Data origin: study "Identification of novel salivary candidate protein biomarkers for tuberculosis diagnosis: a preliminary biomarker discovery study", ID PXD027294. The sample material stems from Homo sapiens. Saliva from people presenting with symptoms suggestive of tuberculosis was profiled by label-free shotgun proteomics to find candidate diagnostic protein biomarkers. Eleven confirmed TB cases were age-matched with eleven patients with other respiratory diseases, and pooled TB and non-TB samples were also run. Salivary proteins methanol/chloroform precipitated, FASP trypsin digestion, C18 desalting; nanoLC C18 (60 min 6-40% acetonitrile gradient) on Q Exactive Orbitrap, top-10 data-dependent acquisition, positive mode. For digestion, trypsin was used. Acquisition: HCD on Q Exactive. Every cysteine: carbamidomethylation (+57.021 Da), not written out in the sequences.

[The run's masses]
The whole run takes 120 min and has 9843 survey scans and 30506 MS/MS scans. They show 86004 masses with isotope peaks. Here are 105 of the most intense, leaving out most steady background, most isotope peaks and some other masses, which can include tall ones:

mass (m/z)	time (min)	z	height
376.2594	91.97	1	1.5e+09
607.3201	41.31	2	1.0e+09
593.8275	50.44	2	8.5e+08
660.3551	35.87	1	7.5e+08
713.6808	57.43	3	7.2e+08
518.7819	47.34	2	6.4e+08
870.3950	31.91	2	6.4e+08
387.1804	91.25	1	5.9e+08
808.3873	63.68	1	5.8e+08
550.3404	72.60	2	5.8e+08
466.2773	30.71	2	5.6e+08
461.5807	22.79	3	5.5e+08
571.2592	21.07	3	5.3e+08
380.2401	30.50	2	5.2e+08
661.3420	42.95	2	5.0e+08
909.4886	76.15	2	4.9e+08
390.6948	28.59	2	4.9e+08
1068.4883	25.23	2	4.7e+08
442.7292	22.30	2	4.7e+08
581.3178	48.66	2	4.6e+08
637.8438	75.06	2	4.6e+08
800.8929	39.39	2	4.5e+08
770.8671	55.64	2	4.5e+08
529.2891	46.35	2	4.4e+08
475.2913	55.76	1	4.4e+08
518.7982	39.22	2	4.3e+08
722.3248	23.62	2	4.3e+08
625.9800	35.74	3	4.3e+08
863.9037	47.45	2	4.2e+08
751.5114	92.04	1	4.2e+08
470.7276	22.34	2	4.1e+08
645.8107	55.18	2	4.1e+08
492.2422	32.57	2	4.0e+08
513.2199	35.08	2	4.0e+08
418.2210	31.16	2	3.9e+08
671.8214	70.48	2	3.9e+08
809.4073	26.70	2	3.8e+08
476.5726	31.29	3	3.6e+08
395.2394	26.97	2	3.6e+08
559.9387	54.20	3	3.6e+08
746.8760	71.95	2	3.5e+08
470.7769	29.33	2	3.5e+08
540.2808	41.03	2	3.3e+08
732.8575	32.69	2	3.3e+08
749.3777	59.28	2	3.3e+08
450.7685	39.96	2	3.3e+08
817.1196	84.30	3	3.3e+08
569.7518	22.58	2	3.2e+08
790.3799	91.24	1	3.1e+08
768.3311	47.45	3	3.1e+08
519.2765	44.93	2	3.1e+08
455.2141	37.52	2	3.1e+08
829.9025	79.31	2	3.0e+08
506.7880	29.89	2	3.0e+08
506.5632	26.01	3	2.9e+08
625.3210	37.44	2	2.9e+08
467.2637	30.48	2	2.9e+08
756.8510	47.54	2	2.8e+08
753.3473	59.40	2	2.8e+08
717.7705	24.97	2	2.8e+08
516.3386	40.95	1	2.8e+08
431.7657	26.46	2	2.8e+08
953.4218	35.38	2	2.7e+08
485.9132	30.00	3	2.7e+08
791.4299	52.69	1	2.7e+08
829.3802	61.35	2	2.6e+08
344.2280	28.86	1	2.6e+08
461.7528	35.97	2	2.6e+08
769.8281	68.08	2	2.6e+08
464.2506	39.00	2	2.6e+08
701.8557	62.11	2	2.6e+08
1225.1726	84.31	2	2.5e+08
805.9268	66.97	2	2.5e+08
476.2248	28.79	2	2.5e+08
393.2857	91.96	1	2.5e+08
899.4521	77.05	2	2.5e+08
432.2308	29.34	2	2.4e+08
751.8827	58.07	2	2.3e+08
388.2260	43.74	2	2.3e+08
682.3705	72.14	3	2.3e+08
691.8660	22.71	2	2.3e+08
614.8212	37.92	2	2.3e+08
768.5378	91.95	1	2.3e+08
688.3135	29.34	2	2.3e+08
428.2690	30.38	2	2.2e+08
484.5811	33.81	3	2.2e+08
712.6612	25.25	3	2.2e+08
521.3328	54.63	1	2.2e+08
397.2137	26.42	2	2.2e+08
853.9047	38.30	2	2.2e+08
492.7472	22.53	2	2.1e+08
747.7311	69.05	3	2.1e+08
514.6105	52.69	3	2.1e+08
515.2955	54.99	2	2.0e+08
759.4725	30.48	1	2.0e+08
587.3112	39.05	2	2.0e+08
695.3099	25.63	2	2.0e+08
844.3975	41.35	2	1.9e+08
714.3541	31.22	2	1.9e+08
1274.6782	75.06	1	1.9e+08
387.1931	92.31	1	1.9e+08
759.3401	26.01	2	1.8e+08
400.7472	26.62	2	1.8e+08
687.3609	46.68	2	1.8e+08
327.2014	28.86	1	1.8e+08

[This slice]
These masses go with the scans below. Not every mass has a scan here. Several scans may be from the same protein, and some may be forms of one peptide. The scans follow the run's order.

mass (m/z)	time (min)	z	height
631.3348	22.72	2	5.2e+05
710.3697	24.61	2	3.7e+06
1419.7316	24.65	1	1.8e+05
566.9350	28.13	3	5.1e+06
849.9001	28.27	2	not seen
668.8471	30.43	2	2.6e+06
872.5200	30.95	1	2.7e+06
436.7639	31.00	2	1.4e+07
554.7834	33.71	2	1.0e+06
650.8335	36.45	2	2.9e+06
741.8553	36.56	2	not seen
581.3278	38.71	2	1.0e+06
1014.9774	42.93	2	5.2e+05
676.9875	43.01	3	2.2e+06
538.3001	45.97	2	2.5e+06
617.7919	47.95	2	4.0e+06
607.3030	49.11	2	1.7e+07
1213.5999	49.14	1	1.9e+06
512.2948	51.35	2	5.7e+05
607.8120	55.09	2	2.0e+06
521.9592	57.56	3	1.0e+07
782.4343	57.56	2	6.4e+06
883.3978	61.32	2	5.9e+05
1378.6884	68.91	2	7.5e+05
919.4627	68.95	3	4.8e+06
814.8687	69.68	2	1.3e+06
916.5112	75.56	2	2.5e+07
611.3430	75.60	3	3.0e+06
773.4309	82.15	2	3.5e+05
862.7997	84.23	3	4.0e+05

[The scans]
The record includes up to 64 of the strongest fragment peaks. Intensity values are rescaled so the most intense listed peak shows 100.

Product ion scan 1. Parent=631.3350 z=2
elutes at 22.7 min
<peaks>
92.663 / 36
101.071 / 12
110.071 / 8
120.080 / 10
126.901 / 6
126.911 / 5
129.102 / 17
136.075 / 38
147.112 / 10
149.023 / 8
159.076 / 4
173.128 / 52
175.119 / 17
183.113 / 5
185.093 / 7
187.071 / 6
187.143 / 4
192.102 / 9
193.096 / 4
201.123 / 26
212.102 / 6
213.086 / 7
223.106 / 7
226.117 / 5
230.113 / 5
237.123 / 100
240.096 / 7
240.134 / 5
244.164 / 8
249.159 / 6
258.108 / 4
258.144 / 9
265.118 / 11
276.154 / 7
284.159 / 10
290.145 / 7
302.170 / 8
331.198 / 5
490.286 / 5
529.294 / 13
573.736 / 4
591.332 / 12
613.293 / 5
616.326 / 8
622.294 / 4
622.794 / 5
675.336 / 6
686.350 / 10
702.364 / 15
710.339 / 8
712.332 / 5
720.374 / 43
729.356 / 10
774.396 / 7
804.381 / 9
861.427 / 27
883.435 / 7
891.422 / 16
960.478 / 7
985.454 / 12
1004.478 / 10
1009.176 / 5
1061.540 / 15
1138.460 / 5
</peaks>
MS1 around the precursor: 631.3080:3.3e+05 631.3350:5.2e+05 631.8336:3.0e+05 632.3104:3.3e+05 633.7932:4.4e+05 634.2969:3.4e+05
Peptide matches:
1. TVTVSSASPTSPK, almost certain, 99%
Annotated peaks:
- 129.102: y1-H2O
- 147.112: y1
- 173.128: a2
- 183.113: b2-H2O
- 201.123: b2
- 244.164: y2
- 284.159: b3-H2O
- 302.170: b3
- 331.198: y3
- 529.294: y5
- 616.326: y6
- 774.396: y8
- 861.427: y9
- 1061.540: y11

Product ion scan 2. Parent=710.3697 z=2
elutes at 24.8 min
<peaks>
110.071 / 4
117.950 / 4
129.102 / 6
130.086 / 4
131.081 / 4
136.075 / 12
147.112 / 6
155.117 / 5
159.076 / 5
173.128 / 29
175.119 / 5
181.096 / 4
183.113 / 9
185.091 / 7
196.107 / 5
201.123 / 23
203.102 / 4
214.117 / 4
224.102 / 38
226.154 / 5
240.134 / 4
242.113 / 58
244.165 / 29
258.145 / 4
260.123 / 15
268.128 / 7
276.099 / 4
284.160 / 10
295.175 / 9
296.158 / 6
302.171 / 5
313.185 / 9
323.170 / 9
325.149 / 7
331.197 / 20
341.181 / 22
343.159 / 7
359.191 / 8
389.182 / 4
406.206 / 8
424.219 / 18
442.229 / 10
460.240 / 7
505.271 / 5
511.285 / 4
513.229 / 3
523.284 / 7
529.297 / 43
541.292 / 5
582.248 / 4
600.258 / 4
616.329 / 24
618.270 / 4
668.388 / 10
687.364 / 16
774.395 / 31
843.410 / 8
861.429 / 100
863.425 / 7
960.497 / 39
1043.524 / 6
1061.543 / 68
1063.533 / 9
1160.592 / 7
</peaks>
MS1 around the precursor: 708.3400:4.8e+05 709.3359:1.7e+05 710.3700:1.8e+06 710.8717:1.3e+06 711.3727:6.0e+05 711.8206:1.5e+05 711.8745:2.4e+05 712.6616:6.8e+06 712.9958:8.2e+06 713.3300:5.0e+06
Against scan 1, the neutral mass is about 158.07 Da heavier. The peaks in common include that scan's y1, y2, y3, y5, y6, y8, y9 and y11. Shifted by that mass: scan 1's b2 to 359.191 (b4 here), b3 to 460.240 (b5 here).
Peptide matches:
1. GTTVTVSSASPTSPK, almost certain, 99%
Annotated peaks:
- 129.102: y1-H2O
- 130.086: y1-NH3
- 131.081: a2
- 147.112: y1
- 159.076: b2
- 173.128: int. TV-CO
- 183.113: int. TV-H2O
- 185.091: int. SP
- 201.123: int. TV
- 203.102: int. TT
- 226.154: y2-H2O
- 242.113: b3-H2O
- 244.165: y2
- 260.123: b3
- 284.160: int. TTV-H2O
- 302.171: int. TTV
- 313.185: y3-H2O
- 331.197: y3
- 341.181: b4-H2O
- 343.159: int. SASP
- 359.191: b4
- 442.229: b5-H2O
- 460.240: b5
- 511.285: y5-H2O
- 529.297: y5
- 541.292: b6-H2O
- 616.329: y6
- 687.364: y7
- 774.395: y8
- 861.429: y9
- 960.497: y10
- 1061.543: y11

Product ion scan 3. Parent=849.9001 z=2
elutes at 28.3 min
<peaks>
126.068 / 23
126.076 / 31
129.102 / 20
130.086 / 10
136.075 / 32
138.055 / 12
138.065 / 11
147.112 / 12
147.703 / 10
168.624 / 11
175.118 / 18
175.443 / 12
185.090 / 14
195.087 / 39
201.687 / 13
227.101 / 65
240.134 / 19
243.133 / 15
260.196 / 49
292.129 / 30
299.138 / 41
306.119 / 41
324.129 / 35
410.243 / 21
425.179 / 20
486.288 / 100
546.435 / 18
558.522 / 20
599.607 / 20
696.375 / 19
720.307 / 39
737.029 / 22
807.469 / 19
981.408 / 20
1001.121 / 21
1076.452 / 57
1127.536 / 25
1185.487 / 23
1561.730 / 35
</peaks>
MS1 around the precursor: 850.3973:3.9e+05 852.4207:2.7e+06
Peptide matches:
1. HGETFTCTAAHPELK, almost certain, 99%
Annotated peaks:
- 129.102: y1-H2O
- 130.086: y1-NH3
- 147.112: y1
- 195.087: b2
- 227.101: int. PE
- 243.133: int. EL
- 260.196: y2
- 306.119: b3-H2O
- 324.129: b3
- 425.179: b4
- 486.288: y4
- 720.307: b13^2
- 1076.452: b10
- 1127.536: y10
- 1561.730: y14

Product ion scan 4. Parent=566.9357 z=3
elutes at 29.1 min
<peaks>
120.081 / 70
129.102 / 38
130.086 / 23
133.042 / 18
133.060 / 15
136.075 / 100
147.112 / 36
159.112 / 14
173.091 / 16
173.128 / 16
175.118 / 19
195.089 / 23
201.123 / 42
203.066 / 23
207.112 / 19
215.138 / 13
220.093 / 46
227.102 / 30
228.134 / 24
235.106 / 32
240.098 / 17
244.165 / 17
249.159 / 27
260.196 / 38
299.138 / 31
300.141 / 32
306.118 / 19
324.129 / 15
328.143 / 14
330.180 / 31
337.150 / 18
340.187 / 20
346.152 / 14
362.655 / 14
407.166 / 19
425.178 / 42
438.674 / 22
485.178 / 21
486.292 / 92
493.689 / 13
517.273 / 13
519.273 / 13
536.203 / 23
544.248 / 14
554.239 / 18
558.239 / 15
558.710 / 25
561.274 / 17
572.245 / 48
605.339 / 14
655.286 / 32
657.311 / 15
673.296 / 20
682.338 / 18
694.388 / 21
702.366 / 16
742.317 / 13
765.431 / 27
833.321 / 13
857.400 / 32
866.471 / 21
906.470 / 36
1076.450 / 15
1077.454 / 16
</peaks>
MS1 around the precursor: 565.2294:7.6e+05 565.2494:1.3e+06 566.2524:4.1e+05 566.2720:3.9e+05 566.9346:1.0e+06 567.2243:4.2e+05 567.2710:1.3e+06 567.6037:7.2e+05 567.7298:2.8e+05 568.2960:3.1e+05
The same neutral mass as scan 3, at another charge. Shared peaks include that scan's b2, b3, b4, b10, y1, y2 and y4.
Peptide matches:
1. HGETFTCTAAHPELK, almost certain, 99%
Annotated peaks:
- 120.081: immonium F
- 129.102: y1-H2O
- 130.086: y1-NH3
- 133.042: immonium C(cam)
- 147.112: y1
- 195.089: b2
- 260.196: y2
- 306.118: b3-H2O
- 324.129: b3
- 328.143: b6-H2O^2
- 337.150: b6^2
- 340.187: int. PEL
- 407.166: b4-H2O
- 425.178: b4
- 486.292: y4
- 544.248: a5
- 554.239: b5-H2O
- 572.245: b5
- 605.339: y5-H2O
- 655.286: b6-H2O
- 673.296: b6
- 694.388: y6
- 765.431: y7
- 833.321: b7
- 866.471: y8
- 1076.450: b10
- 1077.454: b10 iso1

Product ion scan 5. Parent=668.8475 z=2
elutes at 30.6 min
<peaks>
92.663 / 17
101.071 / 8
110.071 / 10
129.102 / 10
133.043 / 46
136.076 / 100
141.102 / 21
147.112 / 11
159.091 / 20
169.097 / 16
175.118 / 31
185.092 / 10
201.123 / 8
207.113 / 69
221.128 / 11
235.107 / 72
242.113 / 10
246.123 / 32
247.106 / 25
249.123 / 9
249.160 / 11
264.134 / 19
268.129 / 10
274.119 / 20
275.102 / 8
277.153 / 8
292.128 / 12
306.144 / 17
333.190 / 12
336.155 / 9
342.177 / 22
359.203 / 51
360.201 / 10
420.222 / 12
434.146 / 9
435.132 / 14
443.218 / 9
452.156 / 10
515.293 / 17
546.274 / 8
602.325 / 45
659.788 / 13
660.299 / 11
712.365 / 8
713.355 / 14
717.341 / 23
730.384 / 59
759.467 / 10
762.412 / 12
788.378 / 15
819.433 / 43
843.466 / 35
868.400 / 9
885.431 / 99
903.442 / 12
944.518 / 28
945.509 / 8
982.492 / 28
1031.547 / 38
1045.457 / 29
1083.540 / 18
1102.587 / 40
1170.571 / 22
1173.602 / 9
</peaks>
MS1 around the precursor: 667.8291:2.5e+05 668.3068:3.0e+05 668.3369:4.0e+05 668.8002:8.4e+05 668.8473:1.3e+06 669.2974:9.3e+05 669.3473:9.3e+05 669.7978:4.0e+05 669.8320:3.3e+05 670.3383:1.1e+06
Peptide matches:
1. YAASTLQSGVPSR, almost certain, 99%
Annotated peaks:
- 101.071: immonium Q
- 136.076: immonium Y
- 175.118: y1
- 185.092: int. PS
- 207.113: a2
- 235.107: b2
- 306.144: b3
- 342.177: y3-NH3
- 359.203: y3
- 515.293: y5
- 602.325: y6
- 713.355: y7-NH3
- 730.384: y7
- 843.466: y8
- 944.518: y9
- 1031.547: y10
- 1102.587: y11

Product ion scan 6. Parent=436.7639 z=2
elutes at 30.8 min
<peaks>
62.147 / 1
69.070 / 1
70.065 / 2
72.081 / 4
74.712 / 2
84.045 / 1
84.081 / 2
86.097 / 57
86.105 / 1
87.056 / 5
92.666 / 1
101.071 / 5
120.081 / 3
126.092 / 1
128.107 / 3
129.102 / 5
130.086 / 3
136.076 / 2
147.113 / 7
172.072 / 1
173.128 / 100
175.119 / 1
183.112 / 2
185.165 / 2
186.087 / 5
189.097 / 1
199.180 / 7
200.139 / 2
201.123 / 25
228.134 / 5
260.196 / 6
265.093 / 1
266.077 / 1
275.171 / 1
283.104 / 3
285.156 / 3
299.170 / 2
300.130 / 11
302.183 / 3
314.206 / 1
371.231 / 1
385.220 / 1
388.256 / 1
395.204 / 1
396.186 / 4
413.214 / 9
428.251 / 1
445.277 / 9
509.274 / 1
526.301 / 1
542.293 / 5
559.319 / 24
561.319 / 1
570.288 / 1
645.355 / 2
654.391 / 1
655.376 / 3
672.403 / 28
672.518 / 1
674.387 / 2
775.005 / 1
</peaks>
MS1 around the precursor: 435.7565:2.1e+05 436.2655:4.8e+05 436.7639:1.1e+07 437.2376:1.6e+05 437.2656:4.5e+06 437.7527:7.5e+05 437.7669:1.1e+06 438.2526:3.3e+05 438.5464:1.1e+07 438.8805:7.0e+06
Peptide matches:
1. SLINGQIK, almost certain, 99%
Annotated peaks:
- 84.045: immonium Q-NH3
- 84.081: immonium K-NH3
- 86.097: immonium L/I
- 87.056: immonium N
- 101.071: immonium Q
- 129.102: y1-H2O
- 130.086: y1-NH3
- 147.113: y1
- 172.072: int. NG
- 173.128: a2
- 183.112: b2-H2O
- 186.087: int. GQ
- 200.139: int. IN-CO
- 201.123: b2
- 228.134: int. IN
- 260.196: y2
- 285.156: int. ING
- 299.170: int. GQI
- 300.130: int. NGQ
- 314.206: b3
- 371.231: y3-NH3
- 388.256: y3
- 413.214: int. INGQ
- 428.251: b4
- 445.277: y4
- 542.293: y5-NH3
- 559.319: y5
- 655.376: y6-NH3
- 672.403: y6

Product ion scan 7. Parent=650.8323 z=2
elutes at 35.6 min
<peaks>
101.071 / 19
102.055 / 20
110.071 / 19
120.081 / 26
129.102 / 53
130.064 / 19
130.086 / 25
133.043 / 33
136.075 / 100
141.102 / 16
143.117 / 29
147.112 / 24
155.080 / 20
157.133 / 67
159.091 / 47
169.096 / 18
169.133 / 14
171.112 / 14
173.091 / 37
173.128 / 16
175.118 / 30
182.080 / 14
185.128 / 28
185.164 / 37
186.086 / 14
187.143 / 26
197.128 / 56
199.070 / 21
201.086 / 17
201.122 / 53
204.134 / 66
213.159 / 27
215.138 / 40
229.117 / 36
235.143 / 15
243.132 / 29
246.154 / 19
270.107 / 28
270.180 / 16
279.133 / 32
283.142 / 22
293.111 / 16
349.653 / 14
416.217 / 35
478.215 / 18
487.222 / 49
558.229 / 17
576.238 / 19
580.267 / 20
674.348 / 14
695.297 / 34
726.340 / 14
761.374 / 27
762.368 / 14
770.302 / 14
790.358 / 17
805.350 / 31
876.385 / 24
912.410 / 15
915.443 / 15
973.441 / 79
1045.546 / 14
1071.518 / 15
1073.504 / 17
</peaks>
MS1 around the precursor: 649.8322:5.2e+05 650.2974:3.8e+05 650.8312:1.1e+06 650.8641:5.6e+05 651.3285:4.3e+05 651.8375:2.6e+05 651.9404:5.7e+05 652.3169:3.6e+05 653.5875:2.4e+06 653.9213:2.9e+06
Peptide matches:
1. LTLPATQCPDGK, almost certain, 99%
Annotated peaks:
- 101.071: immonium Q
- 129.102: y1-H2O
- 130.086: y1-NH3
- 133.043: immonium C(cam)
- 147.112: y1
- 187.143: a2
- 197.128: b2-H2O
- 204.134: y2
- 215.138: b2
- 270.107: int. PDG
- 416.217: y4
- 478.215: y9-H2O^2
- 487.222: y9^2
- 558.229: y5-H2O
- 576.238: y5
- 805.350: y7
- 876.385: y8
- 973.441: y9

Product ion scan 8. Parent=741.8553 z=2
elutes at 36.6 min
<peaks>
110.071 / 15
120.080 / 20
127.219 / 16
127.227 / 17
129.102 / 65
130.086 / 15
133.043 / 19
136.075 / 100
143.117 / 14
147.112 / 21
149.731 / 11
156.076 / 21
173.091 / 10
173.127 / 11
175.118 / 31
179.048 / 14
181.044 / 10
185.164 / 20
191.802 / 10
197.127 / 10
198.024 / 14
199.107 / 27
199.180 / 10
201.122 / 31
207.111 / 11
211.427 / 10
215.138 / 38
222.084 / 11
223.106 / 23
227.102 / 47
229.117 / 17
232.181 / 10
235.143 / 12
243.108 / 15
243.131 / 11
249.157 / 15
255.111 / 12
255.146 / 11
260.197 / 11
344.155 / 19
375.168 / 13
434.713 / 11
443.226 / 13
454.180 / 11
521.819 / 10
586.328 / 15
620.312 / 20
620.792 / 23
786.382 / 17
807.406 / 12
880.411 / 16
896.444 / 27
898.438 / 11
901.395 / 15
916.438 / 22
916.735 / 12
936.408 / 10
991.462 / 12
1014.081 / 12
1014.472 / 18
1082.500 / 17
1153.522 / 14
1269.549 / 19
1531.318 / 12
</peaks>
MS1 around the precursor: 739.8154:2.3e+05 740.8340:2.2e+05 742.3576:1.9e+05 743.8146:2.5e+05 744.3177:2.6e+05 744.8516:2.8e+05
Peptide matches:
1. IEPELDGSAQVTSH, almost certain, 99%
Annotated peaks:
- 110.071: immonium H
- 156.076: y1
- 215.138: a2
- 243.108: y2
- 243.131: b2
- 344.155: y3
- 443.226: y4
- 620.792: y12^2
- 786.382: y8
- 901.395: y9
- 1014.472: y10

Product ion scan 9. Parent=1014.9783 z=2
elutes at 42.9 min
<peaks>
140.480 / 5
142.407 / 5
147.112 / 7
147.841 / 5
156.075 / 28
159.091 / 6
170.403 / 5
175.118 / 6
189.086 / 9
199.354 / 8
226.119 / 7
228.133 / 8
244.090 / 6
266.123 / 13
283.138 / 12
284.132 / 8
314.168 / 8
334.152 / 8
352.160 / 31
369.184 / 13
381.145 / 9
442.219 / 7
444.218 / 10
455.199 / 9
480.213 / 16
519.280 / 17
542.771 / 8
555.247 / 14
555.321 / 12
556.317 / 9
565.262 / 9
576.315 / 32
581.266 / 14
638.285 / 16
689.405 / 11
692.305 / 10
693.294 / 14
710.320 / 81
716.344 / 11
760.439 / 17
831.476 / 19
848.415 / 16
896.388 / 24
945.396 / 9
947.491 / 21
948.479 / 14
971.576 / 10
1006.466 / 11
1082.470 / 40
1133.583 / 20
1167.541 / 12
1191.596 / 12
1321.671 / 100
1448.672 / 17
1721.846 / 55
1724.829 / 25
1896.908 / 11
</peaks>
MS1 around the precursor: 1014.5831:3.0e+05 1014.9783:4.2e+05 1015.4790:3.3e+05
Peptide matches:
1. VDHQTGPIVWGEPGTNGQH, almost certain, 99%
Annotated peaks:
- 156.075: y1
- 159.091: immonium W
- 266.123: y2-H2O
- 284.132: y2
- 334.152: b3-H2O
- 352.160: b3
- 455.199: y4
- 480.213: b4
- 555.247: int. PGTNGQ
- 581.266: b5
- 638.285: b6
- 692.305: y7-H2O
- 693.294: y7-NH3
- 710.320: y7
- 716.344: y14-NH3^2
- 848.415: b8
- 896.388: y9
- 947.491: b9
- 1006.466: precursor-NH3^2
- 1082.470: y10
- 1133.583: b10
- 1448.672: y14

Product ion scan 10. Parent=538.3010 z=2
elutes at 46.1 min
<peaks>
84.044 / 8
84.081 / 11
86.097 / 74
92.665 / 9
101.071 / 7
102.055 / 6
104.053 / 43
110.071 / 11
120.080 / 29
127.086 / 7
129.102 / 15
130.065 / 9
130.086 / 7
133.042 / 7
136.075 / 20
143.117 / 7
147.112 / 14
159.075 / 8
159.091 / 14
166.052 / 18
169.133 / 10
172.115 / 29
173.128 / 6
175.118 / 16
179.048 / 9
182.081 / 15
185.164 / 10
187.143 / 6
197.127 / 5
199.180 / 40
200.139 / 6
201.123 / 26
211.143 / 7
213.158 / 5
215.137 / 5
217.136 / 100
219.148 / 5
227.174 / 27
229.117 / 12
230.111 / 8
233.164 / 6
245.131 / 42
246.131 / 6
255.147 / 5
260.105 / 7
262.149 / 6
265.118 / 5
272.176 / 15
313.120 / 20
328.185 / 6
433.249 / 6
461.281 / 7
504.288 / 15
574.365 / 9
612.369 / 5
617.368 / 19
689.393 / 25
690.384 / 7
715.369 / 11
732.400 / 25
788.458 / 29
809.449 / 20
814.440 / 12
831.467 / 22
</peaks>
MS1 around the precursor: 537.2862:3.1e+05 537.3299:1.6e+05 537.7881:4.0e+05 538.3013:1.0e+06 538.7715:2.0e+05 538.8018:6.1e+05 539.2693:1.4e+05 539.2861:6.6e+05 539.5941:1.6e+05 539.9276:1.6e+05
Peptide matches:
1. MLVDLAK[Carbamyl]SR, highly likely, 90%
Annotated peaks:
- 86.097: immonium L/I
- 104.053: immonium M
- 175.118: y1
- 217.136: a2
- 245.131: b2
- 262.149: y2
- 328.185: int. LVD
- 433.249: y3
- 504.288: y4
- 617.368: y5
- 715.369: y6-NH3
- 732.400: y6
- 814.440: b7
- 831.467: y7

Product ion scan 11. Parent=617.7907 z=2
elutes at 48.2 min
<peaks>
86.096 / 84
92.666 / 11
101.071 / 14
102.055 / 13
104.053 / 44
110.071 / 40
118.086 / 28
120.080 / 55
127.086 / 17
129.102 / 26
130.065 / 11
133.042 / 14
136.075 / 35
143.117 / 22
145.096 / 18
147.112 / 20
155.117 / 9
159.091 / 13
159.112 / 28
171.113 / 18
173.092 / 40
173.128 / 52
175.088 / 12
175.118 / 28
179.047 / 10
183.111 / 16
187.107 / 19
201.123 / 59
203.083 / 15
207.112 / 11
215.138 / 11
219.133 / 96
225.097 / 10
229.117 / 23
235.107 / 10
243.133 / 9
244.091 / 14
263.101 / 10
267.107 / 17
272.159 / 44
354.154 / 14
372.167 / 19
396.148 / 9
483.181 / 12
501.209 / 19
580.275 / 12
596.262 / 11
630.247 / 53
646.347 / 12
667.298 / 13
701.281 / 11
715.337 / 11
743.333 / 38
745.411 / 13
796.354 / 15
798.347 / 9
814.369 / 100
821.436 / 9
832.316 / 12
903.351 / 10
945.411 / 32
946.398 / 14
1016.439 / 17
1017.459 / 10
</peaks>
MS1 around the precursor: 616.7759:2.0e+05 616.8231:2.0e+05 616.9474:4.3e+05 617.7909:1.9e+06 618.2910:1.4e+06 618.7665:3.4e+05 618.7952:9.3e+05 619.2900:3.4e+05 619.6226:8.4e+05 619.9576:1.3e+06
Peptide matches:
1. FSHEEIAMATV, almost certain, 99%
Annotated peaks:
- 86.096: immonium L/I
- 102.055: immonium E
- 104.053: immonium M
- 110.071: immonium H
- 118.086: y1
- 120.080: immonium F
- 145.096: int. AT-CO
- 173.092: int. AT
- 175.088: int. AM-CO
- 201.123: y2-H2O
- 203.083: int. AM
- 207.112: a2
- 215.138: int. EI-CO
- 219.133: y2
- 225.097: int. SH
- 235.107: b2
- 243.133: int. EI
- 267.107: int. HE
- 272.159: y3-H2O
- 354.154: b3-H2O
- 372.167: b3
- 396.148: int. HEE
- 483.181: int. SHEE
- 501.209: b4
- 630.247: b5
- 715.337: a6
- 743.333: b6
- 796.354: b7-H2O
- 814.369: b7
- 945.411: b8
- 1016.439: b9

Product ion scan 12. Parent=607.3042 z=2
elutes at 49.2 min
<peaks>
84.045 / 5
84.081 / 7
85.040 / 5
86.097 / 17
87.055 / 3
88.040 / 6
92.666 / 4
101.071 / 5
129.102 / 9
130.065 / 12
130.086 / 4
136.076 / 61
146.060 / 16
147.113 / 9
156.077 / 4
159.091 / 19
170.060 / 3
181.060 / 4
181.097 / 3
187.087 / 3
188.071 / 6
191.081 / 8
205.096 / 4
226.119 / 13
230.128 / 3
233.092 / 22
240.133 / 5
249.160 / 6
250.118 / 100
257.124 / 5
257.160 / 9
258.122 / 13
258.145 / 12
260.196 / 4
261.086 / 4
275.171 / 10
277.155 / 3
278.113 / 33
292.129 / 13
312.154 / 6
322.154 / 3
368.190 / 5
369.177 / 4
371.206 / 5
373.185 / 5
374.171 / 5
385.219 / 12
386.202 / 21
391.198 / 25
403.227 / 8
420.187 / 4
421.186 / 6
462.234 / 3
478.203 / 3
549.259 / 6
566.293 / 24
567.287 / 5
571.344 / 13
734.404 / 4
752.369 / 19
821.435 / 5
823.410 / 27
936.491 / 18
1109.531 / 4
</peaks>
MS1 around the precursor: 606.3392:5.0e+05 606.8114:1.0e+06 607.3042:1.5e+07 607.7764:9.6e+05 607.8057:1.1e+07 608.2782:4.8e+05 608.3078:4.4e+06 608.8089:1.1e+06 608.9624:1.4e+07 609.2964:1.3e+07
Peptide matches:
1. NYLAWYQQK, almost certain, 99%
Annotated peaks:
- 84.045: immonium Q-NH3
- 84.081: immonium K-NH3
- 86.097: immonium L/I
- 87.055: a1
- 101.071: immonium Q
- 129.102: y1-H2O
- 130.086: y1-NH3
- 136.076: immonium Y
- 147.113: y1
- 159.091: immonium W
- 230.128: int. AW-CO
- 249.160: int. YL-CO
- 250.118: a2
- 257.124: int. QQ
- 257.160: y2-H2O
- 258.122: int. AW
- 258.145: y2-NH3
- 261.086: b2-NH3
- 275.171: y2
- 277.155: int. YL
- 278.113: b2
- 292.129: int. YQ
- 371.206: int. LAW
- 373.185: b3-H2O
- 374.171: b3-NH3
- 385.219: y3-H2O
- 386.202: y3-NH3
- 391.198: b3
- 403.227: y3
- 420.187: int. YQQ
- 421.186: int. AWY
- 462.234: b4
- 566.293: y4
- 752.369: y5
- 823.410: y6
- 936.491: y7

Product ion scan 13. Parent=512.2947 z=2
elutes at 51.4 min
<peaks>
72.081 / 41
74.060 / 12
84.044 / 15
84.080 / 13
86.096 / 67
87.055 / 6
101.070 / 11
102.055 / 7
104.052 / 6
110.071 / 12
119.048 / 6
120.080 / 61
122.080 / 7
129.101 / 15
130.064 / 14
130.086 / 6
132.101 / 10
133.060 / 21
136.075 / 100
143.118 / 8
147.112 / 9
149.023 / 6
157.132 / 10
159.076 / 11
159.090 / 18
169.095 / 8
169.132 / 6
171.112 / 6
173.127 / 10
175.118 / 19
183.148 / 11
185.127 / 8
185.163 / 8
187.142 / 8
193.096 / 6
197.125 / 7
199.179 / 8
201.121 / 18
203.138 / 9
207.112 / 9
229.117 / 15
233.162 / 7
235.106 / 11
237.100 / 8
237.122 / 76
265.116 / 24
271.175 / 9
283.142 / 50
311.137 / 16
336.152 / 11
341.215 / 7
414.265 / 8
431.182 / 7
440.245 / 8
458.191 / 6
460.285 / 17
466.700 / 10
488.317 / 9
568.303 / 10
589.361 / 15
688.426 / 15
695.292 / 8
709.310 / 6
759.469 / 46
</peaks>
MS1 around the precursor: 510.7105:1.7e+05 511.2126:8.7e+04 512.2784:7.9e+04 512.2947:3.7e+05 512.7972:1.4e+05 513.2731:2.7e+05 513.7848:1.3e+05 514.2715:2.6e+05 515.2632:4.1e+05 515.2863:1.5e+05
Peptide matches:
1. TYAVTSILR, almost certain, 99%
Annotated peaks:
- 72.081: immonium V
- 74.060: a1
- 86.096: immonium L/I
- 136.075: immonium Y
- 143.118: int. AV-CO
- 171.112: int. AV
- 173.127: int. VT-CO
- 175.118: y1
- 201.121: int. VT
- 207.112: int. YA-CO
- 235.106: int. YA
- 237.122: a2
- 265.116: b2
- 271.175: y2-NH3
- 336.152: b3
- 488.317: y4
- 589.361: y5
- 688.426: y6
- 759.469: y7

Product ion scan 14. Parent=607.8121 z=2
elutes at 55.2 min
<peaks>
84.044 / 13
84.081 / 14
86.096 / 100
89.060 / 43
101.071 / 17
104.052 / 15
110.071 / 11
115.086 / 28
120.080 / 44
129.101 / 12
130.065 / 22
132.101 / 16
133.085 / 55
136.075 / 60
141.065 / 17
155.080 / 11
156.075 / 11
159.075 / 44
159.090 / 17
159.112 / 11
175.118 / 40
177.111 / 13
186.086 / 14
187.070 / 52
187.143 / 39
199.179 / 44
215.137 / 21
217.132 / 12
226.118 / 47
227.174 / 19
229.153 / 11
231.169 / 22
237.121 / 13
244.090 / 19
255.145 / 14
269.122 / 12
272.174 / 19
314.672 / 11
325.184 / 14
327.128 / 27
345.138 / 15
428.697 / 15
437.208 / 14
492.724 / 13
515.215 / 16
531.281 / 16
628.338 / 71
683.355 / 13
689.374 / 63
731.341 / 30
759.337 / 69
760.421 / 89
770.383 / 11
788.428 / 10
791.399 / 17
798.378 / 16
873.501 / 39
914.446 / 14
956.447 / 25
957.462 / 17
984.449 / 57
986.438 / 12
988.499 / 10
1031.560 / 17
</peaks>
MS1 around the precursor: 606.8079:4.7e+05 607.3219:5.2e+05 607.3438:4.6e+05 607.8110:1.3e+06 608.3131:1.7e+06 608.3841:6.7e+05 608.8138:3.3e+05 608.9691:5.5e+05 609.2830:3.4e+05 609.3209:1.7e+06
Peptide matches:
1. ADDGRPFPQVI, almost certain, 99%
Annotated peaks:
- 84.044: immonium Q-NH3
- 86.096: immonium L/I
- 101.071: immonium Q
- 120.080: immonium F
- 132.101: y1
- 159.075: a2
- 187.070: b2
- 231.169: y2
- 325.184: int. PQV
- 428.697: b8^2
- 492.724: b9^2
- 515.215: b5
- 731.341: a7
- 759.337: b7
- 956.447: a9
- 984.449: b9

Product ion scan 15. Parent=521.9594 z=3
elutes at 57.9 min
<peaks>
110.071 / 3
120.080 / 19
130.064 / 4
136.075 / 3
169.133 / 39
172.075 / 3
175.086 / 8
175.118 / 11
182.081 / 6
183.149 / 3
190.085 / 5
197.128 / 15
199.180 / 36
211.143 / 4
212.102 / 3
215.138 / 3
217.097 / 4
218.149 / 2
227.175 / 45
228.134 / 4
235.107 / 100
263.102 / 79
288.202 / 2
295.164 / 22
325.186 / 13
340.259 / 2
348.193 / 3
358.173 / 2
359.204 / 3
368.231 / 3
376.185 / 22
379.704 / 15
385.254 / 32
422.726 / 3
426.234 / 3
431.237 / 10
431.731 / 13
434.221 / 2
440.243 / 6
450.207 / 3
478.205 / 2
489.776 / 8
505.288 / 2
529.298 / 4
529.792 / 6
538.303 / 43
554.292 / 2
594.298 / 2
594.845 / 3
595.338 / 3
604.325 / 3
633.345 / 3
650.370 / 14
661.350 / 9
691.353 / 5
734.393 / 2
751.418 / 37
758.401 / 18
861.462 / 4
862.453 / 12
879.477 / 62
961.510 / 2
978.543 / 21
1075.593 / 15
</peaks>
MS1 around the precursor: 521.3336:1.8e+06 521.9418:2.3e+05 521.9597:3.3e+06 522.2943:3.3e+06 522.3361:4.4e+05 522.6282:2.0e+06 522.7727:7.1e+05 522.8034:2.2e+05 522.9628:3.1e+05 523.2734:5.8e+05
Peptide matches:
1. DFLIPVQTQHPIR, almost certain, 99%
Annotated peaks:
- 110.071: immonium H
- 120.080: immonium F
- 169.133: int. PV-CO
- 175.118: y1
- 183.149: int. IP-CO
- 197.128: int. PV
- 199.180: int. LI-CO
- 211.143: int. IP
- 227.175: int. LI
- 228.134: int. VQ
- 235.107: a2
- 263.102: b2
- 288.202: y2
- 325.186: int. PVQ
- 348.193: a3
- 358.173: b3-H2O
- 368.231: y3-NH3
- 376.185: b3
- 385.254: y3
- 426.234: int. PVQT
- 431.237: y7-H2O^2
- 431.731: y7-NH3^2
- 440.243: y7^2
- 489.776: y8^2
- 505.288: y4-NH3
- 529.298: y9-H2O^2
- 529.792: y9-NH3^2
- 538.303: y9^2
- 554.292: int. PVQTQ
- 594.845: y10^2
- 633.345: y5-NH3
- 650.370: y5
- 691.353: int. PVQTQH
- 734.393: y6-NH3
- 751.418: y6
- 861.462: y7-H2O
- 862.453: y7-NH3
- 879.477: y7
- 961.510: y8-NH3
- 978.543: y8
- 1075.593: y9

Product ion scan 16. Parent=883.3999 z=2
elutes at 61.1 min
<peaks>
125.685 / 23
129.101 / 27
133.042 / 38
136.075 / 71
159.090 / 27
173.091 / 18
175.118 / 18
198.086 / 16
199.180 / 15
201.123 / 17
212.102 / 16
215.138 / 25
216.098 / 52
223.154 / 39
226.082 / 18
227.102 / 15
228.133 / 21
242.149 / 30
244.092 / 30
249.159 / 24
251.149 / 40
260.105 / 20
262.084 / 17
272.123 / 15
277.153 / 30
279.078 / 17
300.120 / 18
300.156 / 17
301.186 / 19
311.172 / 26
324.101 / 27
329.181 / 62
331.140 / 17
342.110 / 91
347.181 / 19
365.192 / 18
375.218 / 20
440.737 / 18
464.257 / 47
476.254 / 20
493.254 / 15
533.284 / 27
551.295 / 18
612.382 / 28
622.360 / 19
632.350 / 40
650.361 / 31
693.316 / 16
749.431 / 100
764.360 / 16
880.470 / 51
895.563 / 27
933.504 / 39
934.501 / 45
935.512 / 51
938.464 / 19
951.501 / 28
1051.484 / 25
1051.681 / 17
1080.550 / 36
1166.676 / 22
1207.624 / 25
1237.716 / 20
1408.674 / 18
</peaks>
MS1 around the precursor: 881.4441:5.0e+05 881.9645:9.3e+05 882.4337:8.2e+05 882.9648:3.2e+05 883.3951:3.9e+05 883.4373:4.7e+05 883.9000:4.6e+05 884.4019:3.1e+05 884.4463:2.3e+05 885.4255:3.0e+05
Peptide matches:
1. HINVSVVMAEADGTCY, almost certain, 99%
Annotated peaks:
- 133.042: immonium C(cam)
- 136.075: immonium Y
- 223.154: a2
- 244.092: int. ADG
- 251.149: b2
- 272.123: int. AEA
- 324.101: y2-H2O
- 342.110: y2
- 347.181: b3-H2O
- 365.192: b3
- 440.737: b8^2
- 464.257: b4
- 476.254: b9^2
- 533.284: b5-H2O
- 551.295: b5
- 632.350: b6-H2O
- 650.361: b6
- 749.431: b7
- 880.470: b8
- 933.504: b9-H2O
- 934.501: b9-H2O iso1
- 935.512: b9-H2O iso2
- 951.501: b9
- 1080.550: b10

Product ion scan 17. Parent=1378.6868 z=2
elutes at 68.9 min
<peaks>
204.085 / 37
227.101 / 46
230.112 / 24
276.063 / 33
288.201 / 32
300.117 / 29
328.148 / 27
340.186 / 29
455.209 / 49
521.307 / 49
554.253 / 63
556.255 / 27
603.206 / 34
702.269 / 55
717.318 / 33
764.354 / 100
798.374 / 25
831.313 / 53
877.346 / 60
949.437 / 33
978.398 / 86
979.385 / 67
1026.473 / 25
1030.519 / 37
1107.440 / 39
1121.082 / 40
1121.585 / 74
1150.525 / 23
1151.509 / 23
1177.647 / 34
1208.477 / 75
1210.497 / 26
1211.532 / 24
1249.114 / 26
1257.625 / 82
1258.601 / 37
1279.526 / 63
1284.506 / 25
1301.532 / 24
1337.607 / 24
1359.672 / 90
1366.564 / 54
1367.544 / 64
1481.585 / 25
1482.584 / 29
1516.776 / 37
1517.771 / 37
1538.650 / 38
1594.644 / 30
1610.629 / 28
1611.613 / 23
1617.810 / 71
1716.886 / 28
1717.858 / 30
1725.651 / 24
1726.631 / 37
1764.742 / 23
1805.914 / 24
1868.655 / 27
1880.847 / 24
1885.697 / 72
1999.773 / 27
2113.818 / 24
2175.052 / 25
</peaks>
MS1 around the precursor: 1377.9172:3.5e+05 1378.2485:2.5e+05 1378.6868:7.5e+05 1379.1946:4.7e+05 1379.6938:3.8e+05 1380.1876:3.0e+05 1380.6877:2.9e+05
Relative to scan 8, this peptide measures about 1273.66 Da heavier. Moved by the same mass, divided by the ion's charge: scan 8's y2 to 1516.776 (y14 here), y3 to 1617.810 (y15 here), y4 to 1716.886 (y16 here), y9 to 2175.052 (y21 here), y12^2 to 1257.625 (y24^2 here).
Peptide matches:
1. IEPELDGSAQVTSHDASTNGLINFIK, highly likely, 90%
Annotated peaks:
- 340.186: b3
- 521.307: y4
- 1030.519: y20^2
- 1177.647: y11
- 1257.625: y24^2
- 1516.776: y14
- 1517.771: y14 iso1
- 1617.810: y15
- 1716.886: y16
- 2175.052: y21

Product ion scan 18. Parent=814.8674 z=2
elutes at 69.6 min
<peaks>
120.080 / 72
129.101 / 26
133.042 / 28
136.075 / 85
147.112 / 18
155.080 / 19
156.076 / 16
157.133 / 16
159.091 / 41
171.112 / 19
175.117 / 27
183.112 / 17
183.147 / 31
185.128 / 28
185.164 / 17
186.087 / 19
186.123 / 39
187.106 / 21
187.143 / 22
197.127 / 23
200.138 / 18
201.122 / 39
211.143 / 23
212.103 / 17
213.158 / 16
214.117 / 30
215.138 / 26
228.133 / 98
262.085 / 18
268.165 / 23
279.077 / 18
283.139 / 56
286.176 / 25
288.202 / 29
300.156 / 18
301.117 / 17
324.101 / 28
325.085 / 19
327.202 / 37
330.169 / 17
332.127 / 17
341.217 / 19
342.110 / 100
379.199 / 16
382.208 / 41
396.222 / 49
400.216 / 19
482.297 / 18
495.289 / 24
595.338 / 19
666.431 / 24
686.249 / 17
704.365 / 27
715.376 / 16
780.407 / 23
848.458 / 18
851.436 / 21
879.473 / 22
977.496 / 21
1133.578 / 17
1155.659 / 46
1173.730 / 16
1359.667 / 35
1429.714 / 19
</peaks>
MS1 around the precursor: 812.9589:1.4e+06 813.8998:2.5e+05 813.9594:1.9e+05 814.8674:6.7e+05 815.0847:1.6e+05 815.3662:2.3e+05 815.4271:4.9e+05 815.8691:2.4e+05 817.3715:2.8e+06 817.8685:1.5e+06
Compared with scan 16, the neutral mass is about 137.07 Da lighter. The peaks in common include that scan's y2. Moved by the same mass: scan 16's b3 to 228.133 (b2 here), b4 to 327.202 (b3 here).
Peptide matches:
1. INVSVVMAEADGTCY, more likely than not, 75%
Annotated peaks:
- 133.042: immonium C(cam)
- 136.075: immonium Y
- 200.138: a2
- 228.133: b2
- 268.165: int. VSV-H2O
- 286.176: int. VSV
- 324.101: y2-H2O
- 327.202: b3
- 332.127: int. MAE
- 342.110: y2
- 396.222: b4-H2O
- 400.216: int. NVSV
- 495.289: b5-H2O
- 595.338: b6-NH3
- 686.249: y6

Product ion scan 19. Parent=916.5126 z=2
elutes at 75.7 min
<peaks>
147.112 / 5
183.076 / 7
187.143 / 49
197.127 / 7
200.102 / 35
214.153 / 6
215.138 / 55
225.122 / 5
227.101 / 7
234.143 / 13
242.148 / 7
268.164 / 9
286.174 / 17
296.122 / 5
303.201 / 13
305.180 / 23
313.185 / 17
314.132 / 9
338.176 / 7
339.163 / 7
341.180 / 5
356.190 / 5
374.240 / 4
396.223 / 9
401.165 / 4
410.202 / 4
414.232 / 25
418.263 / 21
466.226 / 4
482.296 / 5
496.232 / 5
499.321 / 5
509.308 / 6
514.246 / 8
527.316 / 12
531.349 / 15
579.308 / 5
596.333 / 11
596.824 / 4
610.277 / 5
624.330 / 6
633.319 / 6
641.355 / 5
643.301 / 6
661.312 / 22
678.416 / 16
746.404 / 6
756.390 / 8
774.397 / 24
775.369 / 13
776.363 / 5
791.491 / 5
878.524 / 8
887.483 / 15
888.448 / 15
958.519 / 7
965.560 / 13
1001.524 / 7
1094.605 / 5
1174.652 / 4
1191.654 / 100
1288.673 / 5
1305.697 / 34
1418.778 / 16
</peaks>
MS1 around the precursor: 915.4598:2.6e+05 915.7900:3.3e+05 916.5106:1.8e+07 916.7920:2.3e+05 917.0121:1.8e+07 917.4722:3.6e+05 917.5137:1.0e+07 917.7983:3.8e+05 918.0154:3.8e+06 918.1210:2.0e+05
Peptide matches:
1. TLAQLNPESSLFIIASK, almost certain, 99%
Annotated peaks:
- 147.112: y1
- 187.143: a2
- 197.127: b2-H2O
- 200.102: int. AQ
- 214.153: int. QL-CO
- 215.138: b2
- 227.101: int. PE
- 234.143: y2
- 242.148: int. QL
- 268.164: b3-H2O
- 286.174: b3
- 296.122: int. PES-H2O
- 305.180: y3
- 313.185: int. LAQ
- 314.132: int. PES
- 356.190: int. QLN
- 374.240: int. LFI
- 396.223: b4-H2O
- 401.165: int. PESS
- 414.232: b4
- 418.263: y4
- 499.321: a5
- 509.308: b5-H2O
- 514.246: int. PESSL
- 527.316: b5
- 531.349: y5
- 596.333: y11^2
- 624.330: b6-NH3
- 641.355: b6
- 661.312: int. PESSLF
- 678.416: y6
- 791.491: y7
- 878.524: y8
- 965.560: y9
- 1094.605: y10
- 1191.654: y11
- 1288.673: y12-NH3
- 1305.697: y12
- 1418.778: y13

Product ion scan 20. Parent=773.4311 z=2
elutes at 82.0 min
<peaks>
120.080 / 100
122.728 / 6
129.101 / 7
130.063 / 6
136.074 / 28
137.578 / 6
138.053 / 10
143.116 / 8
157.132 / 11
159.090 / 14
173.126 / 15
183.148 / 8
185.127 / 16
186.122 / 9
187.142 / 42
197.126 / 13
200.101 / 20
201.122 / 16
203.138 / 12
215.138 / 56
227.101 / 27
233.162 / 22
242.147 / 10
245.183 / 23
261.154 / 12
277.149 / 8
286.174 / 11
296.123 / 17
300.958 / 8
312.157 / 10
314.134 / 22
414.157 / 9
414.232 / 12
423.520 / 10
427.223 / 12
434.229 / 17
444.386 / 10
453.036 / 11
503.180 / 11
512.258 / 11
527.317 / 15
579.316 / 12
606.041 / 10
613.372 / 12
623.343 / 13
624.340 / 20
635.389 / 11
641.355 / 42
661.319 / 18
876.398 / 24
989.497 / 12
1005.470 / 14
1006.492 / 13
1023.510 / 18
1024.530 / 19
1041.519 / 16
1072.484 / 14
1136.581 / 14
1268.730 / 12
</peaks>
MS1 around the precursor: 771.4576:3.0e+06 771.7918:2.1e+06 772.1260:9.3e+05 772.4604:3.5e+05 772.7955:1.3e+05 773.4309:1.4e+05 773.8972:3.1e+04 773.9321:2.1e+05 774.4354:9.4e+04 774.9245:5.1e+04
Against scan 19, the neutral mass is about 286.16 Da lighter. Recurring here: scan 19's b2, b3, b4, b5 and b6. Shifted by that mass: scan 19's y5 to 245.183 (y2 here).
Peptide matches:
1. TLAQLNPESSLFII, almost certain, 99%
Annotated peaks:
- 120.080: immonium F
- 157.132: int. LA-CO
- 173.126: int. SL-CO
- 185.127: int. LA
- 187.142: a2
- 197.126: b2-H2O
- 200.101: int. AQ
- 201.122: int. SL
- 215.138: b2
- 227.101: int. PE
- 242.147: int. QL
- 245.183: y2
- 286.174: b3
- 296.123: int. PES-H2O
- 314.134: int. PES
- 414.232: b4
- 527.317: b5
- 623.343: b6-H2O
- 624.340: b6-NH3
- 641.355: b6
- 661.319: int. PESSLF
- 1023.510: b10-H2O
- 1041.519: b10
- 1136.581: b11-H2O

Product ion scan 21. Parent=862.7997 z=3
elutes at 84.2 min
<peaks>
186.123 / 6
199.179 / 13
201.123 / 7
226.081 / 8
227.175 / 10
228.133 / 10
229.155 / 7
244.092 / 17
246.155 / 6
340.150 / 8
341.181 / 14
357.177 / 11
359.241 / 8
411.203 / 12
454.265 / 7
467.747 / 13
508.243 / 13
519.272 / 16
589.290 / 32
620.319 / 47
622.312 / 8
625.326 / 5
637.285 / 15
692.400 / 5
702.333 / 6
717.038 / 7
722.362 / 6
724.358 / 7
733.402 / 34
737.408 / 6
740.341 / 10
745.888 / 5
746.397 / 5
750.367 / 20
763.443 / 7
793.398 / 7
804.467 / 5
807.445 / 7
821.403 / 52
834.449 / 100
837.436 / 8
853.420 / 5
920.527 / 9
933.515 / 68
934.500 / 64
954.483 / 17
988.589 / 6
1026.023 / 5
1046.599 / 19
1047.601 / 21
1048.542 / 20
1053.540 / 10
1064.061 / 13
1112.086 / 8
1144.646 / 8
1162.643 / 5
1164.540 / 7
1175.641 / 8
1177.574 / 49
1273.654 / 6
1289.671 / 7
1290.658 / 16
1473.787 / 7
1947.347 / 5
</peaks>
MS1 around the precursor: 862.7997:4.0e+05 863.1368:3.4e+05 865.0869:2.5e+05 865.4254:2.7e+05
Peptide matches:
1. HLLPPPSEELALNELVTLTCLAR, almost certain, 99%
Annotated peaks:
- 246.155: y2
- 357.177: int. LNE
- 359.241: y3
- 508.243: int. PPPSE
- 519.272: y4
- 620.319: y5
- 637.285: int. PPPSEE
- 733.402: y6
- 737.408: y13^2
- 834.449: y7
- 933.515: y8
- 1046.599: y9
- 1047.601: y9 iso1
- 1112.086: y20^2
- 1175.641: y10
- 1289.671: y11

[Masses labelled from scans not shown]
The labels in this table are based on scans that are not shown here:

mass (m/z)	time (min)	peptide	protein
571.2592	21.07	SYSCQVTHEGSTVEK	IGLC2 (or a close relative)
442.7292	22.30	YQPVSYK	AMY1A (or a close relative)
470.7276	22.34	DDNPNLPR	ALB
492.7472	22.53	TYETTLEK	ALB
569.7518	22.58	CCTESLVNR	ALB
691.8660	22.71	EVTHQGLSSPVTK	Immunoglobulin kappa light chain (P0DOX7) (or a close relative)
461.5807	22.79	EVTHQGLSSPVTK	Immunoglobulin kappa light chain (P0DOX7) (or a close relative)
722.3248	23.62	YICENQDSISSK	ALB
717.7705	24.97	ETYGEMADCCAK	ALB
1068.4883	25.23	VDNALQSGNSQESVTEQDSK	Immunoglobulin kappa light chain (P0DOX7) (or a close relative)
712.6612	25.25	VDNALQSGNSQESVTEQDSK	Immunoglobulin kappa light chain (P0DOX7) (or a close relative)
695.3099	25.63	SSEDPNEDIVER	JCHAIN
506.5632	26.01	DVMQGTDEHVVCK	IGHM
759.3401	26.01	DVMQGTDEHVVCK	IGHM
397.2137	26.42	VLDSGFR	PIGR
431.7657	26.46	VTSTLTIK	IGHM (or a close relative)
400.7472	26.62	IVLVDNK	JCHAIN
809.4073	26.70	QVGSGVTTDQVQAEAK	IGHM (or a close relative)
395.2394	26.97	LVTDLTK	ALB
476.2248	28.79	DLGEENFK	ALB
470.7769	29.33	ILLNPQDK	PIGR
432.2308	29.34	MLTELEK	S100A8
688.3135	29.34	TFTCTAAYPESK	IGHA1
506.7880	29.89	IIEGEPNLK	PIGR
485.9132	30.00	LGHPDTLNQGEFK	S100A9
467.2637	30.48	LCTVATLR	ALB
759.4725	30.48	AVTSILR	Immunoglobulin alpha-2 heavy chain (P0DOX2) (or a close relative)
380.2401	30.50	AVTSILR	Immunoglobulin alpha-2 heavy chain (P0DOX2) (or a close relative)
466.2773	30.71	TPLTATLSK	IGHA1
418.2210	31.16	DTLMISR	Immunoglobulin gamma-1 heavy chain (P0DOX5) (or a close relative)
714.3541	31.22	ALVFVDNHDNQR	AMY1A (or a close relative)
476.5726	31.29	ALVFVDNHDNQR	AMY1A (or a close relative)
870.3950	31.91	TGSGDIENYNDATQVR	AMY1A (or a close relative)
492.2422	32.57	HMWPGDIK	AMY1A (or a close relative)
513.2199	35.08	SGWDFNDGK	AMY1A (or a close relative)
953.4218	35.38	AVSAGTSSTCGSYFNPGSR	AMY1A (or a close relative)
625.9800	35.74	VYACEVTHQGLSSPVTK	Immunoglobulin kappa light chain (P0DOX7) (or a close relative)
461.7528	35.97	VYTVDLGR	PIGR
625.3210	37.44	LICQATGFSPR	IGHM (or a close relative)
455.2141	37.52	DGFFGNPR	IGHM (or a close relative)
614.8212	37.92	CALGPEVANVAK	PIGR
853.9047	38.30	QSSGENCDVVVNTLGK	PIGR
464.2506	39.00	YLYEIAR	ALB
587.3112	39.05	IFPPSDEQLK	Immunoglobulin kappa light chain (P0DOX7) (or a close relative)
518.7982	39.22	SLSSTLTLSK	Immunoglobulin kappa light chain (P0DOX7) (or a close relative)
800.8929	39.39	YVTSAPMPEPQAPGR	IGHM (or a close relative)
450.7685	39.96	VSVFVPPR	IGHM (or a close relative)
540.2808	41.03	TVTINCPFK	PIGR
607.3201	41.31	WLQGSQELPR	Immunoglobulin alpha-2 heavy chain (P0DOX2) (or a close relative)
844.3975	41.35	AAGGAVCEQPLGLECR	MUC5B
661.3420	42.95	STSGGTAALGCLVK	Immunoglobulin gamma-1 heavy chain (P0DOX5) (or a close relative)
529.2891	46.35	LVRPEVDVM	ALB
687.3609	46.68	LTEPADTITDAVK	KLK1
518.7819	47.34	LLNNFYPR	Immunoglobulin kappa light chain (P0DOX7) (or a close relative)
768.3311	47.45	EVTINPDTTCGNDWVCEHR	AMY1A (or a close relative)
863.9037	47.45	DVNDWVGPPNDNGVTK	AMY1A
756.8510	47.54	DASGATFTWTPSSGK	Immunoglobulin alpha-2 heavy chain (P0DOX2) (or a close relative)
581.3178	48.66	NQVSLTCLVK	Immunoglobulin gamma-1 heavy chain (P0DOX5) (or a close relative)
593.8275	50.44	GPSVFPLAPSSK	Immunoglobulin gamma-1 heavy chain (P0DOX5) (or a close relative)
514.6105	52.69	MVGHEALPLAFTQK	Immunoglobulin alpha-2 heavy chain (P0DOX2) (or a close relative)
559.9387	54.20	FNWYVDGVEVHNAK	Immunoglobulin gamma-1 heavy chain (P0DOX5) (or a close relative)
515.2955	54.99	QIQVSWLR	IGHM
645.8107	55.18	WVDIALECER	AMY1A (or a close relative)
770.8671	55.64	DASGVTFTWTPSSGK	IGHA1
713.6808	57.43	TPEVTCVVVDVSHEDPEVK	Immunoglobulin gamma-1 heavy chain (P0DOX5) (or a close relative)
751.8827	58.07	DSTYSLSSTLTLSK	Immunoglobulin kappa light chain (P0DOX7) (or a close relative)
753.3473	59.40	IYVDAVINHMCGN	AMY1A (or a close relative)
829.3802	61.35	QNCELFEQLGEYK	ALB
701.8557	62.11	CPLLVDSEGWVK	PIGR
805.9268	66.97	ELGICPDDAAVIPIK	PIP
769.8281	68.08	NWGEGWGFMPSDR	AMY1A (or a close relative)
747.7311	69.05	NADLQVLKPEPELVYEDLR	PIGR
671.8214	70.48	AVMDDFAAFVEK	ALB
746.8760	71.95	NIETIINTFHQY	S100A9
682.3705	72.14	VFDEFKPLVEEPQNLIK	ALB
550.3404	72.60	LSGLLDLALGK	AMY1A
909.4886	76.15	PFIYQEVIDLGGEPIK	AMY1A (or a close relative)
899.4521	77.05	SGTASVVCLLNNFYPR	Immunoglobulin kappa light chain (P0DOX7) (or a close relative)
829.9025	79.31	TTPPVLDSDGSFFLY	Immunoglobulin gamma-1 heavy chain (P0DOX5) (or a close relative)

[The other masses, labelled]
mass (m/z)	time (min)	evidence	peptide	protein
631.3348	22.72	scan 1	TVTVSSASPTSPK	Immunoglobulin alpha-2 heavy chain (P0DOX2)
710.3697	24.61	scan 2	GTTVTVSSASPTSPK	Immunoglobulin alpha-2 heavy chain (P0DOX2)
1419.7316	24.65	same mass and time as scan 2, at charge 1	GTTVTVSSASPTSPK	Immunoglobulin alpha-2 heavy chain (P0DOX2)
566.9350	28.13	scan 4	HGETFTCTAAHPELK	Immunoglobulin alpha-2 heavy chain (P0DOX2) (or a close relative)
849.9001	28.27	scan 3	HGETFTCTAAHPELK	Immunoglobulin alpha-2 heavy chain (P0DOX2) (or a close relative)
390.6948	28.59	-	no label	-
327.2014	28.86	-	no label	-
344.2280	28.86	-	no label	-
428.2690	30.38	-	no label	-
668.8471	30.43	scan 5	YAASTLQSGVPSR	IGKV1-27 (or a close relative)
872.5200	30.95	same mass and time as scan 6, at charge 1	SLINGQIK	TCN1
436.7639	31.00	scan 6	SLINGQIK	TCN1
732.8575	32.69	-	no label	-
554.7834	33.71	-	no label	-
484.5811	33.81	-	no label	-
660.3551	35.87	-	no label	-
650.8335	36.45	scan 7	LTLPATQCPDGK	Immunoglobulin alpha-2 heavy chain (P0DOX2) (or a close relative)
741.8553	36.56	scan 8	IEPELDGSAQVTSH	GPI
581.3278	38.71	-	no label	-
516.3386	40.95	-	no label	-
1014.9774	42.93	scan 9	VDHQTGPIVWGEPGTNGQH	GPI
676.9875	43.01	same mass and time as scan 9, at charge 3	VDHQTGPIVWGEPGTNGQH	GPI
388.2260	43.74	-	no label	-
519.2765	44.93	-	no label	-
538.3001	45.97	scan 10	MLVDLAK[Carbamyl]SR	GPI
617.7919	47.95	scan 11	FSHEEIAMATV	ALDOA
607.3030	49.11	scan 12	NYLAWYQQK	IGKV1-27 (or a close relative)
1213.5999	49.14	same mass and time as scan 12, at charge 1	NYLAWYQQK	IGKV1-27 (or a close relative)
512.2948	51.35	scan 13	TYAVTSILR	Immunoglobulin alpha-2 heavy chain (P0DOX2) (or a close relative)
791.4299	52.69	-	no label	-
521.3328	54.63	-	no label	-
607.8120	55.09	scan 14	ADDGRPFPQVI	ALDOA
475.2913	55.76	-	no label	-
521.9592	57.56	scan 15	DFLIPVQTQHPIR	GPI
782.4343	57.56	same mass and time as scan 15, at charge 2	DFLIPVQTQHPIR	GPI
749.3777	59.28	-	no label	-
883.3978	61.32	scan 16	HINVSVVMAEADGTCY	Immunoglobulin alpha-2 heavy chain (P0DOX2)
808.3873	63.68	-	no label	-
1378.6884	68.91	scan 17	IEPELDGSAQVTSHDASTNGLINFIK	GPI
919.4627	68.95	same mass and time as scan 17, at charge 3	IEPELDGSAQVTSHDASTNGLINFIK	GPI
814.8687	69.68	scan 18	INVSVVMAEADGTCY (uncertain)	Immunoglobulin alpha-2 heavy chain (P0DOX2), if the peptide is right
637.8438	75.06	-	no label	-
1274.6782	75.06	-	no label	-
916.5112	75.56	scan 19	TLAQLNPESSLFIIASK	GPI
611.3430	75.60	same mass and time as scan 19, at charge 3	TLAQLNPESSLFIIASK	GPI
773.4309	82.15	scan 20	TLAQLNPESSLFII	GPI
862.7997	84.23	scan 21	HLLPPPSEELALNELVTLTCLAR	Immunoglobulin alpha-2 heavy chain (P0DOX2) (or a close relative)
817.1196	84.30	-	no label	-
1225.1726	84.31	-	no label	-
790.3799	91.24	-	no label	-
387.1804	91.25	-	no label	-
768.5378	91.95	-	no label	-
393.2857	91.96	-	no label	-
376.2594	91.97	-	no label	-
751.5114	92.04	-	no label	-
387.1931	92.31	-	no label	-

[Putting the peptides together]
- Scans 1, 2, 3, 4, 7, 13, 16 and 21: 7 peptides of Immunoglobulin alpha-2 heavy chain (P0DOX2). These scans cover residues 108-122, 185-196, 300-314, 333-355, 393-401 and 440-455 of its 455 residues. 4 of the peptides could also come from a close relative. Scan 18 may belong here too.
- Scans 5 and 12: 2 peptides of Immunoglobulin kappa variable 1-27 (IGKV1-27, A0A075B6S5). These scans cover residues 53-61 and 71-83 of its 117 residues. Each could also come from a close relative.
- Scans 8, 9, 10, 15, 17, 19 and 20: 7 peptides of Glucose-6-phosphate isomerase (GPI, P06744). These scans cover residues 67-75, 195-211, 371-389, 405-417 and 525-550 of its 558 residues.
- Scans 11 and 14: 2 peptides of Fructose-bisphosphate aldolase A (ALDOA, P04075). These scans cover residues 88-98 and 244-254 of its 364 residues.